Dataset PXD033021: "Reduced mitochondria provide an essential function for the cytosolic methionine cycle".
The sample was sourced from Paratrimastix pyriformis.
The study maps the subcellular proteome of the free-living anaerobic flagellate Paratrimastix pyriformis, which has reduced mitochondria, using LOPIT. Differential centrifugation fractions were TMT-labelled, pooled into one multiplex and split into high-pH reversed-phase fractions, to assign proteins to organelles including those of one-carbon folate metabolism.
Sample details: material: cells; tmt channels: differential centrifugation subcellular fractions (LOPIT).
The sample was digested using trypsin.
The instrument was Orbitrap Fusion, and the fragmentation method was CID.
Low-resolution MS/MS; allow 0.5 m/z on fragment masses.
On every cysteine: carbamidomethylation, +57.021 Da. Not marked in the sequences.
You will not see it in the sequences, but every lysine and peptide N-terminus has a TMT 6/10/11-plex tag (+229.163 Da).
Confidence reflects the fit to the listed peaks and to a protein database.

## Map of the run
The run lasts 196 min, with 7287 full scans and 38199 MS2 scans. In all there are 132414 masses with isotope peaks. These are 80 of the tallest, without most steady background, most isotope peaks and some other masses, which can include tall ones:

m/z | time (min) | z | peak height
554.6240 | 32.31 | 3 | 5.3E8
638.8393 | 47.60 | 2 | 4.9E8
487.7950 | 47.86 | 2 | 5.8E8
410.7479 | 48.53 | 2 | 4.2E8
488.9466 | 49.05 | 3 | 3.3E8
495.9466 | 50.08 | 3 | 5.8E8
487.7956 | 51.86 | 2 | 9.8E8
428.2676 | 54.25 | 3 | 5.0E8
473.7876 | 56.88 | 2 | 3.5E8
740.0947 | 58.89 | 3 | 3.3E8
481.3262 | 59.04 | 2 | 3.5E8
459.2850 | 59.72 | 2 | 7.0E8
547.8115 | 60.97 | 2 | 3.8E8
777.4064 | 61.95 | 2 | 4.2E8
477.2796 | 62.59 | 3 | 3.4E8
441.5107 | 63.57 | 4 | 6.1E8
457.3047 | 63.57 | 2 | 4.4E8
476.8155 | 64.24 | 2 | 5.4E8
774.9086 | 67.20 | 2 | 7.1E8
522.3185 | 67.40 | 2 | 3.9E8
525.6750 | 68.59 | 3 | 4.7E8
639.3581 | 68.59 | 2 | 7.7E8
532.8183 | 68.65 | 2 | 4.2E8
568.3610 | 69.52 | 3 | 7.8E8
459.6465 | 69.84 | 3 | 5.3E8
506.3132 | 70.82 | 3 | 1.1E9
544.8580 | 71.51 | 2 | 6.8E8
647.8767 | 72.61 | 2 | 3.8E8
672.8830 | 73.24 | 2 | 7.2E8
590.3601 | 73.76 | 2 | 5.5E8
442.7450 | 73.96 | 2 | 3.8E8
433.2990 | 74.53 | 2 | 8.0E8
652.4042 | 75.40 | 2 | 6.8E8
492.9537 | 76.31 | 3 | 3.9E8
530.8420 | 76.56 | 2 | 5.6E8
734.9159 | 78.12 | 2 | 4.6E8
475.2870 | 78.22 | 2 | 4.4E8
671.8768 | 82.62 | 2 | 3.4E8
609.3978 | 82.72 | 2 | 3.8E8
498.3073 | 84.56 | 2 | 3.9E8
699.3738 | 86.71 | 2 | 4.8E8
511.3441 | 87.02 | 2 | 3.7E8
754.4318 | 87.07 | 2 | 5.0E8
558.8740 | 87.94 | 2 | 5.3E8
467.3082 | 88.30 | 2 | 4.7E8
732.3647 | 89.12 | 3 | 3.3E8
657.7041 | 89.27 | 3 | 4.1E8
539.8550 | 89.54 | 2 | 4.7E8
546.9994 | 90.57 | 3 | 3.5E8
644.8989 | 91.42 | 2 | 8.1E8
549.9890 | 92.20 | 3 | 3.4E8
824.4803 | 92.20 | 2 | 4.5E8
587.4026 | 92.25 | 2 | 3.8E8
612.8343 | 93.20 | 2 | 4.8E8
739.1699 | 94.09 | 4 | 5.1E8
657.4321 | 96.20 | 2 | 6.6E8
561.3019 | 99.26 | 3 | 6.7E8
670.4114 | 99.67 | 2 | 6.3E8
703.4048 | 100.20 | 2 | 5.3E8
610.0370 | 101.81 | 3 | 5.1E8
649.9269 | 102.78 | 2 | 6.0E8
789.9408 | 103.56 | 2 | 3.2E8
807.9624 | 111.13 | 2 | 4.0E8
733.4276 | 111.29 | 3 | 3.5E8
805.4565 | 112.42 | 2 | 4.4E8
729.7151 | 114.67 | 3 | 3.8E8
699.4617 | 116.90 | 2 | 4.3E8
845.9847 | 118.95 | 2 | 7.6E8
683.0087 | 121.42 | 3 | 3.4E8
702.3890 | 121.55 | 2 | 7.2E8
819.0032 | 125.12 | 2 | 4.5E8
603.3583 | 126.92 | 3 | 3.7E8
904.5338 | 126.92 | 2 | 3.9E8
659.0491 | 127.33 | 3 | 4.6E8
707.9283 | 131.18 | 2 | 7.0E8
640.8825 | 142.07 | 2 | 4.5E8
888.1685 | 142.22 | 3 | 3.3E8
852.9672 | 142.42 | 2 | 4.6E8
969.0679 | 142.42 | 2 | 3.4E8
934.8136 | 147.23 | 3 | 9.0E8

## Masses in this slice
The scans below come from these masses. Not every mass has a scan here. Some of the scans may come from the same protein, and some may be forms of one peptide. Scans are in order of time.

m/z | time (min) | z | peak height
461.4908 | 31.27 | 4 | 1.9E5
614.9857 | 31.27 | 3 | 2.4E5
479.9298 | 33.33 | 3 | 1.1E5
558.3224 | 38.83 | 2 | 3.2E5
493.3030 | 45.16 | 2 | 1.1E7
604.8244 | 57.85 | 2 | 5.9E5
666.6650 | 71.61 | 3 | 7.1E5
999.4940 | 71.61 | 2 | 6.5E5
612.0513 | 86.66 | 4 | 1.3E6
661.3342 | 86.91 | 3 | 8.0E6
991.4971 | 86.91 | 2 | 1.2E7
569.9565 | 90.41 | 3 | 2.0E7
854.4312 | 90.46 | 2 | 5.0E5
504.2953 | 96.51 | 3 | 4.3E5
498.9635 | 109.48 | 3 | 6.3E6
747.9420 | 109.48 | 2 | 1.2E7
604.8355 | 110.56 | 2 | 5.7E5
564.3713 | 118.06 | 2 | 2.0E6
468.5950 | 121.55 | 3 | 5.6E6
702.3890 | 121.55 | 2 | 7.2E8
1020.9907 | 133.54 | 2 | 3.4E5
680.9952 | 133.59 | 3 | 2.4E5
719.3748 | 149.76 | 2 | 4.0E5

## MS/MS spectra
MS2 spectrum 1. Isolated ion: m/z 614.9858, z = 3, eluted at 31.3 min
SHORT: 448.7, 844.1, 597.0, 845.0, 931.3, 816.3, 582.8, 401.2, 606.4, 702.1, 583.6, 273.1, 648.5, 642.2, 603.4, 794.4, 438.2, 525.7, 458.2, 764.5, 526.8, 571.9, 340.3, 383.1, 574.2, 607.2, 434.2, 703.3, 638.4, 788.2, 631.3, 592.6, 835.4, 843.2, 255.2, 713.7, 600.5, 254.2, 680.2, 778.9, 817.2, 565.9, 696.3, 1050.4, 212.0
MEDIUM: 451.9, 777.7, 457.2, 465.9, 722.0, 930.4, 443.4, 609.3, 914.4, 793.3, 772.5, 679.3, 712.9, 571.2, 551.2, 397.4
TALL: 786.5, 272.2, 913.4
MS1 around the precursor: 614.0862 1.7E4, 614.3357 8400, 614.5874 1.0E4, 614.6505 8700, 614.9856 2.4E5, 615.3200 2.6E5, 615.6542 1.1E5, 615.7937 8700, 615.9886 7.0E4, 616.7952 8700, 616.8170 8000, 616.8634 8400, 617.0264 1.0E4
Explained peaks: 272.2 (y2 +PR), 401.2 (y3 +E), 702.1 (y6 +ATE), 816.3 (y7 +N), 913.4 (y8 +P), 457.2 (y8^2+), 1050.4 (y9 +H), 525.7 (y9^2+), 582.8 (y10^2+ +N), 438.2 (b2 +AH), 679.3 (b4 +LQ), 340.3 (b4^2+), 793.3 (b5 +N), 930.4 (b6 +H), 465.9 (b6^2+), 571.2 (b8^2+ +PN), 722.0 (b11^2+ +ATE), 786.5 (b12^2+ +E), 777.7 (b12-H2O^2+ or b12-NH3^2+), 609.3 (parent-H2O^3+), 680.2 (b4 iso1), 794.4 (b5 iso1), 817.2 (y7 iso1), 914.4 (y8 iso1), 931.3 (b6 iso1)
Candidate peptides:
#1 AHLQNHPNATEEPR: confident
Source protein: C2H2-type domain-containing protein (PAPYR_4341, A0ABQ8UK56)

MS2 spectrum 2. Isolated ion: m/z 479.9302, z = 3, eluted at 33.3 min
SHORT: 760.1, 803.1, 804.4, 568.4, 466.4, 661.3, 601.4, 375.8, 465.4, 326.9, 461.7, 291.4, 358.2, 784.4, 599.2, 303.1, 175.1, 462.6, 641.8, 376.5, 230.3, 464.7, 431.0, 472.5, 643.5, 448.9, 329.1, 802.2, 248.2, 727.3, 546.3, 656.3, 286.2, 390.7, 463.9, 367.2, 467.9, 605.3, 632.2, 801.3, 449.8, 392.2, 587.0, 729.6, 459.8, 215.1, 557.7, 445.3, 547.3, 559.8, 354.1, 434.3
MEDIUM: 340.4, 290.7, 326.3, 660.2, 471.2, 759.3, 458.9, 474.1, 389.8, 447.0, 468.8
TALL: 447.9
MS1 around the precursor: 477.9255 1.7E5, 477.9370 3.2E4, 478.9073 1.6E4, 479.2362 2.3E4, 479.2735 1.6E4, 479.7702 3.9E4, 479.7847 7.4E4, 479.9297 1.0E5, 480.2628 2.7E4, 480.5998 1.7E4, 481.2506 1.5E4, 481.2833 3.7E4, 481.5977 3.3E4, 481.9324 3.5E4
Explained peaks: 175.1 (y1 +R), 303.1 (y2 +Q), 660.2 (y5 +NNE), 759.3 (y6 +V), 466.4 (b2 +VH), 290.7 (b3^2+ +N), 340.4 (b4^2+ +V), 389.8 (b5^2+ +V), 447.0 (b6^2+ +N), 568.4 (b8^2+ +NE), 760.1 (y6 iso1)
Candidate peptides:
#1 VHNVVNNEQR: confident
Source protein: 77 kDa echinoderm microtubule-associated protein (PAPYR_3191, A0ABQ8UN01)

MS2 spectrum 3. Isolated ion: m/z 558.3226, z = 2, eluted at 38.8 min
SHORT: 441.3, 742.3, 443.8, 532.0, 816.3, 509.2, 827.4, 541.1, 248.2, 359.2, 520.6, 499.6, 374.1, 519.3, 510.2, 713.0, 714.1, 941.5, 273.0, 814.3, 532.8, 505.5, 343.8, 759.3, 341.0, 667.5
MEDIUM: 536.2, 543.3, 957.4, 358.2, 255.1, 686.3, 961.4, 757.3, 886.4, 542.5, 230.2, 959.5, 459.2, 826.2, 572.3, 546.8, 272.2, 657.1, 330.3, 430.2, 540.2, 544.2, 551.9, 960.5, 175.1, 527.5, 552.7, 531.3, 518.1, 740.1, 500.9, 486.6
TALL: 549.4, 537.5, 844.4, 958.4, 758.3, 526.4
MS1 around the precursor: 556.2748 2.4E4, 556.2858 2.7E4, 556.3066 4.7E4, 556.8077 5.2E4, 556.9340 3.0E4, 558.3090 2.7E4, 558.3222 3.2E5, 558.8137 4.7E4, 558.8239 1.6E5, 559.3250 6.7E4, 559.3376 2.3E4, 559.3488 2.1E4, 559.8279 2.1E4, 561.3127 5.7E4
Explained peaks: 175.1 (y1 +R), 272.2 (y2 +P), 430.2 (y4 +AS), 758.3 (y7 +TIN), 358.2 (b1 +Q), 459.2 (b2 +T), 572.3 (b3 +I), 686.3 (b4 +N), 757.3 (b5 +A), 844.4 (b6 +S), 941.5 (b7 +P), 255.1 (y2-NH3), 441.3 (b2-H2O), 330.3 (a1), 544.2 (y5 or a3), 549.4 (parent-H2O^2+), 759.3 (y7 iso1)
Candidate peptides:
#1 QTINASPR: confident
Source protein: 77 kDa echinoderm microtubule-associated protein (PAPYR_3191, A0ABQ8UN01)

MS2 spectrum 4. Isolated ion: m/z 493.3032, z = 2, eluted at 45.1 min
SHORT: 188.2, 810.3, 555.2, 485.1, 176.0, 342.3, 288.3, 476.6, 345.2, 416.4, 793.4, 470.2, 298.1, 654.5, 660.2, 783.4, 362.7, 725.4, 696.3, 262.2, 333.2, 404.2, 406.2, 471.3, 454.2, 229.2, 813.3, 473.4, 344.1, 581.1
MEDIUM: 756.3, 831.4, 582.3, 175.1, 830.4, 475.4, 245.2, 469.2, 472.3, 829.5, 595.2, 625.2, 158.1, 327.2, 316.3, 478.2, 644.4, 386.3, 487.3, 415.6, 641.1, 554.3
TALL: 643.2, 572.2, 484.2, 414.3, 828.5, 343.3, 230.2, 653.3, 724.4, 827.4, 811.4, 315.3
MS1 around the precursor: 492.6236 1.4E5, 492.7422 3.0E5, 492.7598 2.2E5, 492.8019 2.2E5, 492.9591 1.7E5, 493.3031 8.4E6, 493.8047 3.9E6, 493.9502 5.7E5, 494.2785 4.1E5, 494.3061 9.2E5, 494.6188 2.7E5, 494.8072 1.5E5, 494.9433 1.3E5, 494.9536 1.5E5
Explained peaks: 175.1 (y1 +R), 262.2 (y2 +S), 333.2 (y3 +A), 404.2 (y4 +A), 572.2 (y6 +PA), 643.2 (y7 +A), 343.3 (b1 +I), 414.3 (b2 +A), 582.3 (b4 +PA), 653.3 (b5 +A), 724.4 (b6 +A), 811.4 (b7 +S), 158.1 (y1-NH3), 625.2 (y7-H2O), 793.4 (b7-H2O), 315.3 (a1), 783.4 (a7), 484.2 (parent-H2O^2+), 644.4 (y7 iso1), 654.5 (b5 iso1), 725.4 (b6 iso1)
Candidate peptides:
#1 IAPAAASR: confident
Source protein: 77 kDa echinoderm microtubule-associated protein (PAPYR_3191, A0ABQ8UN01)

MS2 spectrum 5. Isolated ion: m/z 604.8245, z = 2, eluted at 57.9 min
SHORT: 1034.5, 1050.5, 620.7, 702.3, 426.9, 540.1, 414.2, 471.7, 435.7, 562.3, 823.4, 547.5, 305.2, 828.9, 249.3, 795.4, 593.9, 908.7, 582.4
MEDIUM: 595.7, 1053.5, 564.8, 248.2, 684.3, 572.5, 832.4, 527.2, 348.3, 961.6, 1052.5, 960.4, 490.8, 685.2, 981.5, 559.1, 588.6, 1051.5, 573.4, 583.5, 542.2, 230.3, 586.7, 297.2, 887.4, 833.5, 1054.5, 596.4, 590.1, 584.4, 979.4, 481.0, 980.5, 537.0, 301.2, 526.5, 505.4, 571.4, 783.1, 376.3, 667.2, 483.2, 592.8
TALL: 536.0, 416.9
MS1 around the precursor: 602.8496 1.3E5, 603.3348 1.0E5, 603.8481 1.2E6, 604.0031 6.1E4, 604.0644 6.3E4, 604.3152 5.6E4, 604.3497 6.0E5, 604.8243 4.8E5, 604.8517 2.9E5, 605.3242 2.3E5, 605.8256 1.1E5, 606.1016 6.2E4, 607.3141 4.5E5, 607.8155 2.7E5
Explained peaks: 667.2 (y5), 795.4 (y6 +Q), 301.2 (b1 +A), 414.2 (b2 +L), 542.2 (b3 +Q), 702.3 (b4 +C), 887.4 (b6 +GQ), 1034.5 (b7 +F), 305.2 (y2-NH3), 684.3 (b4-H2O), 595.7 (parent-H2O^2+), 685.2 (b4-H2O iso1)
Candidate peptides:
#1 ALQCGQFR: fairly confident
Source protein: C2H2-type domain-containing protein (PAPYR_4341, A0ABQ8UK56)

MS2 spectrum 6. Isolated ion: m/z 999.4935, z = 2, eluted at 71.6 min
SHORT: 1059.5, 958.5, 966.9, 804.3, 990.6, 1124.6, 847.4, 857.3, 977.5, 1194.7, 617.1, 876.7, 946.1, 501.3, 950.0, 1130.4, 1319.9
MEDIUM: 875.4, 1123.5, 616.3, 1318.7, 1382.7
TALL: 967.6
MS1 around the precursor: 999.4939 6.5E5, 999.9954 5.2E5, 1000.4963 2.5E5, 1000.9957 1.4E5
Explained peaks: 1123.5 (y10), 1382.7 (y13 +STA), 501.3 (b3 +GTI), 616.3 (b4 +D), 804.3 (b6 +ST), 875.4 (b7 +A), 990.6 (parent-H2O^2+), 1124.6 (y10 iso1)
Candidate peptides:
#1 GTIDSTAPPNASSM(ox)TFR: fairly confident
Source protein: 77 kDa echinoderm microtubule-associated protein (PAPYR_3191, A0ABQ8UN01)

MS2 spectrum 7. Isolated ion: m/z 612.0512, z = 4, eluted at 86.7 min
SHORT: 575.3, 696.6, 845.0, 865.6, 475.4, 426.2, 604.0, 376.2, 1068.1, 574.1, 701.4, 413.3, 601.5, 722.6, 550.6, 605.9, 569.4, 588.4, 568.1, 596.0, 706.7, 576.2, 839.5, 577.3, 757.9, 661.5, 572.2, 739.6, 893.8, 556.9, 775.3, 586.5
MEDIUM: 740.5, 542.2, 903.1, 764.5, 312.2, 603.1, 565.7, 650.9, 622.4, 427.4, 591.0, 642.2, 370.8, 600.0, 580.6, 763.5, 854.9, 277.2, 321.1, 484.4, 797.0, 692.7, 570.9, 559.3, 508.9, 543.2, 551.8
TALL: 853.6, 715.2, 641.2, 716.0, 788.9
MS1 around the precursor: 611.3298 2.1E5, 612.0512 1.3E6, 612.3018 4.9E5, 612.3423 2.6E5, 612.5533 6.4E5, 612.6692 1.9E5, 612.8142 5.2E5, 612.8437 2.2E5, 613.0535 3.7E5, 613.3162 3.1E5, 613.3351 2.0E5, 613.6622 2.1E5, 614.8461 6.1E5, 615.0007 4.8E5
Explained peaks: 312.2 (y2 +HR), 542.2 (y4 +DD), 641.2 (y5 +V), 740.5 (y6 +V), 370.8 (y6^2+), 797.0 (y13^2+), 865.6 (y14^2+ +H), 588.4 (b3 +VMQ), 565.7 (b7^2+), 622.4 (b8^2+ +I), 650.9 (b9^2+ +G), 715.2 (b10^2+ +E), 788.9 (b11^2+ +F), 903.1 (b13^2+ +EV), 427.4 (y3 or b5^2+), 853.6 (b5 or b12^2+), 543.2 (y4 iso1), 642.2 (y5 iso1)
Candidate peptides:
#1 VMQQHNYIGEFEVVDDHR: confident
Source protein: 40S ribosomal protein S15a (PAPYR_7489, A0ABQ8UJZ8)

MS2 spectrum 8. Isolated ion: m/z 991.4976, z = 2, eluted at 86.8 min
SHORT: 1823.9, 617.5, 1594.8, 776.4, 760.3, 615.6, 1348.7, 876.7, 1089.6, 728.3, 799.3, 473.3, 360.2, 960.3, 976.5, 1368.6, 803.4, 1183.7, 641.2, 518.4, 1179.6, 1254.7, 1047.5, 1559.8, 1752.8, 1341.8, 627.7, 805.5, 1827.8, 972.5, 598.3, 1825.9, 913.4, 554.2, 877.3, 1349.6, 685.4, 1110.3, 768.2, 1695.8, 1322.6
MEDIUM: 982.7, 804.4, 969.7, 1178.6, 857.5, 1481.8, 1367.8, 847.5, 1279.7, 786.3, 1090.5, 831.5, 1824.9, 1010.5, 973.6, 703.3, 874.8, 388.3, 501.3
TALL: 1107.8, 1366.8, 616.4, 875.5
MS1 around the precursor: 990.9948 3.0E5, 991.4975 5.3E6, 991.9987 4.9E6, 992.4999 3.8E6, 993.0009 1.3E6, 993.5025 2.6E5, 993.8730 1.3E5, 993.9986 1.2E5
Against scan 6, the neutral mass is about 15.99 Da lighter. Shared peaks include scan 6's b3, b4, b6 and b7. Moved by the same mass: that scan's y10 to 1107.8, y13 to 1366.8.
Explained peaks: 641.2 (y5), 728.3 (y6 +S), 799.3 (y7 +A), 1010.5 (y9 +PN), 1107.8 (y10 +P), 1178.6 (y11 +A), 1279.7 (y12 +T), 1366.8 (y13 +S), 1481.8 (y14 +D), 1594.8 (y15 +I), 388.3 (b2 +GT), 501.3 (b3 +I), 616.4 (b4 +D), 703.3 (b5 +S), 804.4 (b6 +T), 875.5 (b7 +A), 972.5 (b8 +P), 1183.7 (b10 +PN), 1254.7 (b11 +A), 1341.8 (b12 +S), 1559.8 (b14 +SM), 1089.6 (y10-H2O), 1090.5 (y10-NH3), 1348.7 (y13-H2O), 685.4 (b5-H2O), 786.3 (b6-H2O), 857.5 (b7-H2O), 360.2 (a2), 473.3 (a3), 847.5 (a7), 982.7 (parent-H2O^2+), 617.5 (b4 iso1), 805.5 (b6 iso1), 876.7 (b7 iso1), 1179.6 (y11 iso1), 1367.8 (y13 iso1)
Candidate peptides:
#1 GTIDSTAPPNASSMTFR: confident
Source protein: 77 kDa echinoderm microtubule-associated protein (PAPYR_3191, A0ABQ8UN01)

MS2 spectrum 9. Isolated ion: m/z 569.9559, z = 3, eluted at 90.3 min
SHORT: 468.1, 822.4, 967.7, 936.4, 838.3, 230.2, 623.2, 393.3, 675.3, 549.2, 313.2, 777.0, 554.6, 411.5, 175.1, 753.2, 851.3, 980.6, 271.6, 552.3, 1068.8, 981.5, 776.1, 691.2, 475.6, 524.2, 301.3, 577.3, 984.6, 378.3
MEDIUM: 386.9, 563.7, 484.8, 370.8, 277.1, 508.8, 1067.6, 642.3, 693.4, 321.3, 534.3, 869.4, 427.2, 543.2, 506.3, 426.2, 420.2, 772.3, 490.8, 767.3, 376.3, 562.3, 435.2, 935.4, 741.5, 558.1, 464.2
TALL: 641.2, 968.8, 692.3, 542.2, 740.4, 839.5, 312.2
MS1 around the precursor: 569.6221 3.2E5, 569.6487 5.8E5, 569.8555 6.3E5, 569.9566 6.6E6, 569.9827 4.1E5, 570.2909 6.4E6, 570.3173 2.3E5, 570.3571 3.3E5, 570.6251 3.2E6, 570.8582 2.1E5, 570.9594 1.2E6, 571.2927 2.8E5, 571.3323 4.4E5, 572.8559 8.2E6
Against scan 7, this peptide measures about 737.33 Da lighter. Shared peaks include that scan's y2, y4, y5, y6 and y6^2+. Shifted by that mass, divided by the ion's charge: that scan's b11^2+ to 420.2 (b5^2+ here), b13^2+ to 534.3 (b7^2+ here).
Explained peaks: 175.1 (y1 +R), 312.2 (y2 +H), 427.2 (y3 +D), 542.2 (y4 +D), 641.2 (y5 +V), 321.3 (y5^2+), 740.4 (y6 +V), 370.8 (y6^2+), 869.4 (y7 +E), 435.2 (y7^2+), 508.8 (y8^2+ +F), 393.3 (b1 +Y), 506.3 (b2 +I), 692.3 (b4 +GE), 839.5 (b5 +F), 420.2 (b5^2+), 968.8 (b6 +E), 484.8 (b6^2+), 1067.6 (b7 +V), 534.3 (b7^2+), 767.3 (b11^2+), 524.2 (y4-H2O), 426.2 (y7-H2O^2+), 543.2 (y4 iso1), 642.3 (y5 iso1), 693.4 (b4 iso1), 741.5 (y6 iso1), 1068.8 (b7 iso1)
Candidate peptides:
#1 YIGEFEVVDDHR: confident
Source protein: 40S ribosomal protein S15a (PAPYR_7489, A0ABQ8UJZ8)

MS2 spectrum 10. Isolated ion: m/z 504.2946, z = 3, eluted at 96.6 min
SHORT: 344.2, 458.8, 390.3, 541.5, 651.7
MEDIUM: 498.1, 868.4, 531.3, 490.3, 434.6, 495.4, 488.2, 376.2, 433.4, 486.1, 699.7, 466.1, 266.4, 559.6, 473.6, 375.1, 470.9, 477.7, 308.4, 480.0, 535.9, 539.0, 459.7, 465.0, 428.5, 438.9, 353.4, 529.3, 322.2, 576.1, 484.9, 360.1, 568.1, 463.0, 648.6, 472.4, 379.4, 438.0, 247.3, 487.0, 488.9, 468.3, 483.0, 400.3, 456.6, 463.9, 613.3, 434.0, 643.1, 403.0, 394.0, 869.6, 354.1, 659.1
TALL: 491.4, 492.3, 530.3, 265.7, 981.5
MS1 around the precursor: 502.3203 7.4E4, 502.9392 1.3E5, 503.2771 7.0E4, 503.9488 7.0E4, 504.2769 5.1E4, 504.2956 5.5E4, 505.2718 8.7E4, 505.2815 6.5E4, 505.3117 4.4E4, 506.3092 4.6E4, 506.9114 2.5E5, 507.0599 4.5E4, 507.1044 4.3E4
Explained peaks: 376.2 (y1 +K), 433.4 (y2 +G), 530.3 (y3 +P), 265.7 (y3^2+), 322.2 (y4^2+ +L), 868.4 (b6), 434.6 (b6^2+), 981.5 (b7 +L), 491.4 (b7^2+), 531.3 (y3 iso1), 869.6 (b6 iso1)
Candidate peptides:
#1 M(ox)VSSFALPGK: confident
Source protein: 77 kDa echinoderm microtubule-associated protein (PAPYR_3191, A0ABQ8UN01)

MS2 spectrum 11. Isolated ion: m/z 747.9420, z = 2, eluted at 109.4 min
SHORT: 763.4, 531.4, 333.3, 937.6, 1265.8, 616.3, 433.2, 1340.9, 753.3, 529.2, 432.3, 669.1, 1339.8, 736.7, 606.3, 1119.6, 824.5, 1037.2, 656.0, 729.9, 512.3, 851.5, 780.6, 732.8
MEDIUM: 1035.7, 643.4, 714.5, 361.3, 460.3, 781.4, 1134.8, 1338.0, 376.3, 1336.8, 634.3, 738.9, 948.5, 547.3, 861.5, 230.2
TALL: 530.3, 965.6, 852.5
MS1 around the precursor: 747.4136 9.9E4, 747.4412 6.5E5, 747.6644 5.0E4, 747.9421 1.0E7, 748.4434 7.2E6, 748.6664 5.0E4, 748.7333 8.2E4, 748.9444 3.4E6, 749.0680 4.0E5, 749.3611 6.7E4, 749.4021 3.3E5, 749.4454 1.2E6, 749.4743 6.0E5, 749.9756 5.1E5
Compared with scan 10, the neutral mass is about 15.99 Da lighter. The peaks in common include scan 10's y1, y2 and y3. Shifted by that mass: that scan's b6 to 852.5, b7 to 965.6.
Explained peaks: 376.3 (y1 +K), 433.2 (y2 +G), 530.3 (y3 +P), 643.4 (y4 +L), 714.5 (y5 +A), 861.5 (y6 +F), 948.5 (y7 +S), 1035.7 (y8 +S), 1134.8 (y9 +V), 361.3 (b1 +M), 460.3 (b2 +V), 547.3 (b3 +S), 634.3 (b4 +S), 781.4 (b5 +F), 852.5 (b6 +A), 965.6 (b7 +L), 1119.6 (b9 +PG), 512.3 (y3-H2O), 529.2 (b3-H2O), 616.3 (b4-H2O), 763.4 (b5-H2O), 333.3 (a1), 432.3 (a2), 606.3 (a4), 753.3 (a5), 937.6 (a7), 738.9 (parent-H2O^2+), 531.4 (y3 iso1)
Candidate peptides:
#1 MVSSFALPGK: confident
Source protein: 77 kDa echinoderm microtubule-associated protein (PAPYR_3191, A0ABQ8UN01)

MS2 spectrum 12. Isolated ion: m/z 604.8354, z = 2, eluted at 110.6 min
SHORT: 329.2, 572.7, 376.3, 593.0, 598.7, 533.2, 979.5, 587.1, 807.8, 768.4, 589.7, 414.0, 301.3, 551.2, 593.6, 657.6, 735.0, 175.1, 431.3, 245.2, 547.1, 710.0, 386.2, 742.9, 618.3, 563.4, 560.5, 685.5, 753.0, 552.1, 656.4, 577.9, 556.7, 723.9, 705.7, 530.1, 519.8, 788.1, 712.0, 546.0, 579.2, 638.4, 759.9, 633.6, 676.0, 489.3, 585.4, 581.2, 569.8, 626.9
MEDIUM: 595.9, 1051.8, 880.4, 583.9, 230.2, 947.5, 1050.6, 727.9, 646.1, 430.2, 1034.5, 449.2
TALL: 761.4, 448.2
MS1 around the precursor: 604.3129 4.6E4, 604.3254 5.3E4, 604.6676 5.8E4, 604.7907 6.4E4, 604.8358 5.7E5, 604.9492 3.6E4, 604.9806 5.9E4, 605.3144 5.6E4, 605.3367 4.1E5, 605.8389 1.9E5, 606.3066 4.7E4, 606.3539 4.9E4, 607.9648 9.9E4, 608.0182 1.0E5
Explained peaks: 175.1 (y1 +R), 448.2 (y3 +WS), 563.4 (y4 +D), 880.4 (y7 +GFI), 329.2 (b1 +V), 386.2 (b2 +G), 533.2 (b3 +F), 761.4 (b5 +ID), 947.5 (b6 +W), 1034.5 (b7 +S), 245.2 (y2-NH3), 430.2 (y3-H2O), 301.3 (a1), 595.9 (parent-H2O^2+), 449.2 (y3 iso1)
Candidate peptides:
#1 VGFIDWSR: confident
Source protein: 77 kDa echinoderm microtubule-associated protein (PAPYR_3191, A0ABQ8UN01)

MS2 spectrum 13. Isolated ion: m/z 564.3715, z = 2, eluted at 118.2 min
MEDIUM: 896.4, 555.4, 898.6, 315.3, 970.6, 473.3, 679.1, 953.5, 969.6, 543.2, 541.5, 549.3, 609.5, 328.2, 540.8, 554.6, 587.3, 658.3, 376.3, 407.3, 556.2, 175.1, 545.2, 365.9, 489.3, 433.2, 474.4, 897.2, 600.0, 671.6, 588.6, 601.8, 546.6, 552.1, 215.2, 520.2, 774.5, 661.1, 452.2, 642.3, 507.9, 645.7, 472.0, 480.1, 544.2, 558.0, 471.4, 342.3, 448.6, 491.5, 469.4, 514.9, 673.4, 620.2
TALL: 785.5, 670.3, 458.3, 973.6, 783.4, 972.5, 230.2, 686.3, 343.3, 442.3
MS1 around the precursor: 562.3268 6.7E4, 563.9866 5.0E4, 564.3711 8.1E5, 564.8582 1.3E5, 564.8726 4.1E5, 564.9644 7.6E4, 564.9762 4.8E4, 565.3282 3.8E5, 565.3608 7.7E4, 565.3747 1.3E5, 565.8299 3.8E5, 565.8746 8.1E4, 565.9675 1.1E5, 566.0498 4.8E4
Explained peaks: 175.1 (y1 +R), 458.3 (y4 +LLG), 587.3 (y5 +E), 686.3 (y6 +V), 785.5 (y7 +V), 343.3 (b1 +I), 442.3 (b2 +V), 541.5 (b3 +V), 670.3 (b4 +E), 783.4 (b5 +L), 896.4 (b6 +L), 953.5 (b7 +G), 328.2 (y3-NH3), 315.3 (a1), 642.3 (a4), 555.4 (parent-H2O^2+)
Candidate peptides:
#1 IVVELLGR: confident
Source protein: 40S ribosomal protein S15a (PAPYR_7489, A0ABQ8UJZ8)

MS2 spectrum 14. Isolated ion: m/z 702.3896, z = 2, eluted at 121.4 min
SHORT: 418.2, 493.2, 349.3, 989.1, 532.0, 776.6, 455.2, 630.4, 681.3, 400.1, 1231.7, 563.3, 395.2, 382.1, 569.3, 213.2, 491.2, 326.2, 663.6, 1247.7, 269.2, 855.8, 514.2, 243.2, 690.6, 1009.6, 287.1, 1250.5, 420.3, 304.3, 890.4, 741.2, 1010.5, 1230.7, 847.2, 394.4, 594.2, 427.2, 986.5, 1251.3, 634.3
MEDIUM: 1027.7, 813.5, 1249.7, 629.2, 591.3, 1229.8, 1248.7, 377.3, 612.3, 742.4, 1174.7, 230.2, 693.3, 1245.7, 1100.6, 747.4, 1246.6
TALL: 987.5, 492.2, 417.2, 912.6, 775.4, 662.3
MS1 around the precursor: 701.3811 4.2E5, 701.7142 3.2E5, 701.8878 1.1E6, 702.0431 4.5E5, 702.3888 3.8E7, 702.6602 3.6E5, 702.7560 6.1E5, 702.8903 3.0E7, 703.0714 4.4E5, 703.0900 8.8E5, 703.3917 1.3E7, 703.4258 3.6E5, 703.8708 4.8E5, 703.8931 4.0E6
Explained peaks: 417.2 (y3 +IER), 629.2 (y5 +PD), 742.4 (y6 +L), 813.5 (y7 +A), 912.6 (y8 +V), 1027.7 (y9 +D), 377.3 (b1 +F), 492.2 (b2 +D), 591.3 (b3 +V), 662.3 (b4 +A), 775.4 (b5 +L), 987.5 (b7 +PD), 1100.6 (b8 +I), 1229.8 (b9 +E), 400.1 (y3-NH3), 612.3 (y5-NH3), 349.3 (a1), 563.3 (a3), 747.4 (a5), 693.3 (parent-H2O^2+), 418.2 (y3 iso1), 493.2 (b2 iso1), 630.4 (y5 iso1), 776.6 (b5 iso1), 1230.7 (b9 iso1)
Candidate peptides:
#1 FDVALPDIER: confident
Source protein: 40S ribosomal protein S15a (PAPYR_7489, A0ABQ8UJZ8)

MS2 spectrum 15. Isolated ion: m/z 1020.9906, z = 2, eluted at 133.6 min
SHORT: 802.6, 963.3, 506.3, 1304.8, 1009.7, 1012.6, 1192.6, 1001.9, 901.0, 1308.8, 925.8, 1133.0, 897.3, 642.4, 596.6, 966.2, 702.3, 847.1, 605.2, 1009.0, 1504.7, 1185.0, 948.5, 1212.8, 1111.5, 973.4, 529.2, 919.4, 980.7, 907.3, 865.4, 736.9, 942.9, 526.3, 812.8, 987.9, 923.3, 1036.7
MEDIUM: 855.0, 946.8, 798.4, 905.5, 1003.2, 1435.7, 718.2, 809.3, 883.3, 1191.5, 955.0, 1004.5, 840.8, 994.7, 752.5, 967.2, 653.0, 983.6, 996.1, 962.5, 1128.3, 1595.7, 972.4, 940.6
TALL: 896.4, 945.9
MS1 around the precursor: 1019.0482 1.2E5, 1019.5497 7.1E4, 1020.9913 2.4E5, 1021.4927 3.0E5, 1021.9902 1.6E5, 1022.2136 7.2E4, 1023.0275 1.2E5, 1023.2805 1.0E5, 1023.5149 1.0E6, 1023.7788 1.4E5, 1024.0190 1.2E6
Explained peaks: 962.5 (b6), 1191.5 (b8 +ND), 1304.8 (b9 +I), 1435.7 (b10 +M), 718.2 (b10^2+), 1595.7 (b11 +C), 798.4 (b11^2+), 855.0 (b12^2+ +L), 905.5 (b13^2+ +T), 955.0 (b14^2+ +V), 948.5 (y8-NH3), 896.4 (b13-H2O^2+), 945.9 (b14-H2O^2+), 1192.6 (b8 iso1)
Candidate peptides:
#1 FYLGHDNDIMCLTVN: confident
Source protein: 77 kDa echinoderm microtubule-associated protein (PAPYR_3191, A0ABQ8UN01)

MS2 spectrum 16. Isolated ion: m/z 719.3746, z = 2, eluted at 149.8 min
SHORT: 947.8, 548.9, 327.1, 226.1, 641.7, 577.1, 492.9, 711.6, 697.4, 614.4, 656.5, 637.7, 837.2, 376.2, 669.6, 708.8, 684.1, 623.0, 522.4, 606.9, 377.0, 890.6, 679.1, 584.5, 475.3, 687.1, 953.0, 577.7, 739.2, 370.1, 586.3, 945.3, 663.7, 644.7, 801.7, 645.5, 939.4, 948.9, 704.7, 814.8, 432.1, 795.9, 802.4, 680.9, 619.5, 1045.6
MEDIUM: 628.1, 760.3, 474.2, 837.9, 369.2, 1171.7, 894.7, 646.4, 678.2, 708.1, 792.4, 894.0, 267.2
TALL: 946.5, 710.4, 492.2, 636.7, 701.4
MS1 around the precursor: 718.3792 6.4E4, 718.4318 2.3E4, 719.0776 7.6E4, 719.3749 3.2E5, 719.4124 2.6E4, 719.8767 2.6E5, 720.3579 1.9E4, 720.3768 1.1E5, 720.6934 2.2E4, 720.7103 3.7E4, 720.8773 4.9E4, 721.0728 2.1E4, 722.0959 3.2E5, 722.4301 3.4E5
Explained peaks: none
Candidate peptides: no peptide assigned

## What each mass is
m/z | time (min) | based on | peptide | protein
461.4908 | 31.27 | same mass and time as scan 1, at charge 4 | AHLQNHPNATEEPR | C2H2-type domain-containing protein (A0ABQ8UK56)
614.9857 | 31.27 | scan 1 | AHLQNHPNATEEPR | C2H2-type domain-containing protein (A0ABQ8UK56)
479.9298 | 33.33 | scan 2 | VHNVVNNEQR | 77 kDa echinoderm microtubule-associated protein (A0ABQ8UN01)
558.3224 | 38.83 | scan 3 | QTINASPR | 77 kDa echinoderm microtubule-associated protein (A0ABQ8UN01)
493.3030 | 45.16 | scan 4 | IAPAAASR | 77 kDa echinoderm microtubule-associated protein (A0ABQ8UN01)
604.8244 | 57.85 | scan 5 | ALQCGQFR | C2H2-type domain-containing protein (A0ABQ8UK56)
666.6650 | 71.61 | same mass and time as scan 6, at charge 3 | GTIDSTAPPNASSM(ox)TFR | 77 kDa echinoderm microtubule-associated protein (A0ABQ8UN01)
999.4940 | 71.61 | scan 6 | GTIDSTAPPNASSM(ox)TFR | 77 kDa echinoderm microtubule-associated protein (A0ABQ8UN01)
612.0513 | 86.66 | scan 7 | VMQQHNYIGEFEVVDDHR | 40S ribosomal protein S15a (A0ABQ8UJZ8)
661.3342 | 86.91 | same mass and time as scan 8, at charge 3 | GTIDSTAPPNASSMTFR | 77 kDa echinoderm microtubule-associated protein (A0ABQ8UN01)
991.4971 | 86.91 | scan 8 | GTIDSTAPPNASSMTFR | 77 kDa echinoderm microtubule-associated protein (A0ABQ8UN01)
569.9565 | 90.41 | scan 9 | YIGEFEVVDDHR | 40S ribosomal protein S15a (A0ABQ8UJZ8)
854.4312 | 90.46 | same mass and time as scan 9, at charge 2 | YIGEFEVVDDHR | 40S ribosomal protein S15a (A0ABQ8UJZ8)
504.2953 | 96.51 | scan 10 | M(ox)VSSFALPGK | 77 kDa echinoderm microtubule-associated protein (A0ABQ8UN01)
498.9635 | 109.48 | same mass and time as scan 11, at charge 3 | MVSSFALPGK | 77 kDa echinoderm microtubule-associated protein (A0ABQ8UN01)
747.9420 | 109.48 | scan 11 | MVSSFALPGK | 77 kDa echinoderm microtubule-associated protein (A0ABQ8UN01)
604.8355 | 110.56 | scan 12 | VGFIDWSR | 77 kDa echinoderm microtubule-associated protein (A0ABQ8UN01)
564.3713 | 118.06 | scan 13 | IVVELLGR | 40S ribosomal protein S15a (A0ABQ8UJZ8)
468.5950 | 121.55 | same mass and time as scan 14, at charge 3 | FDVALPDIER | 40S ribosomal protein S15a (A0ABQ8UJZ8)
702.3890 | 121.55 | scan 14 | FDVALPDIER | 40S ribosomal protein S15a (A0ABQ8UJZ8)
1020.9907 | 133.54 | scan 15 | FYLGHDNDIMCLTVN | 77 kDa echinoderm microtubule-associated protein (A0ABQ8UN01)
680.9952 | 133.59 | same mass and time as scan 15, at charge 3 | FYLGHDNDIMCLTVN | 77 kDa echinoderm microtubule-associated protein (A0ABQ8UN01)
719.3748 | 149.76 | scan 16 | not assigned | -

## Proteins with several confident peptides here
- Scans 1 and 5: 2 peptides of C2H2-type domain-containing protein (PAPYR_4341, A0ABQ8UK56). These scans cover residues 114-127 and 279-286 of its 697 residues.
- Scans 2, 3, 4, 6, 8, 10, 11, 12 and 15: 7 peptides of 77 kDa echinoderm microtubule-associated protein (PAPYR_3191, A0ABQ8UN01). These scans cover residues 48-64, 107-131, 339-346, 431-440, 474-481 and 525-532 of its 665 residues.
- Scans 7, 9, 13 and 14: 4 peptides of 40S ribosomal protein S15a (PAPYR_7489, A0ABQ8UJZ8). These scans cover residues 40-57, 61-68 and 79-88 of its 130 residues.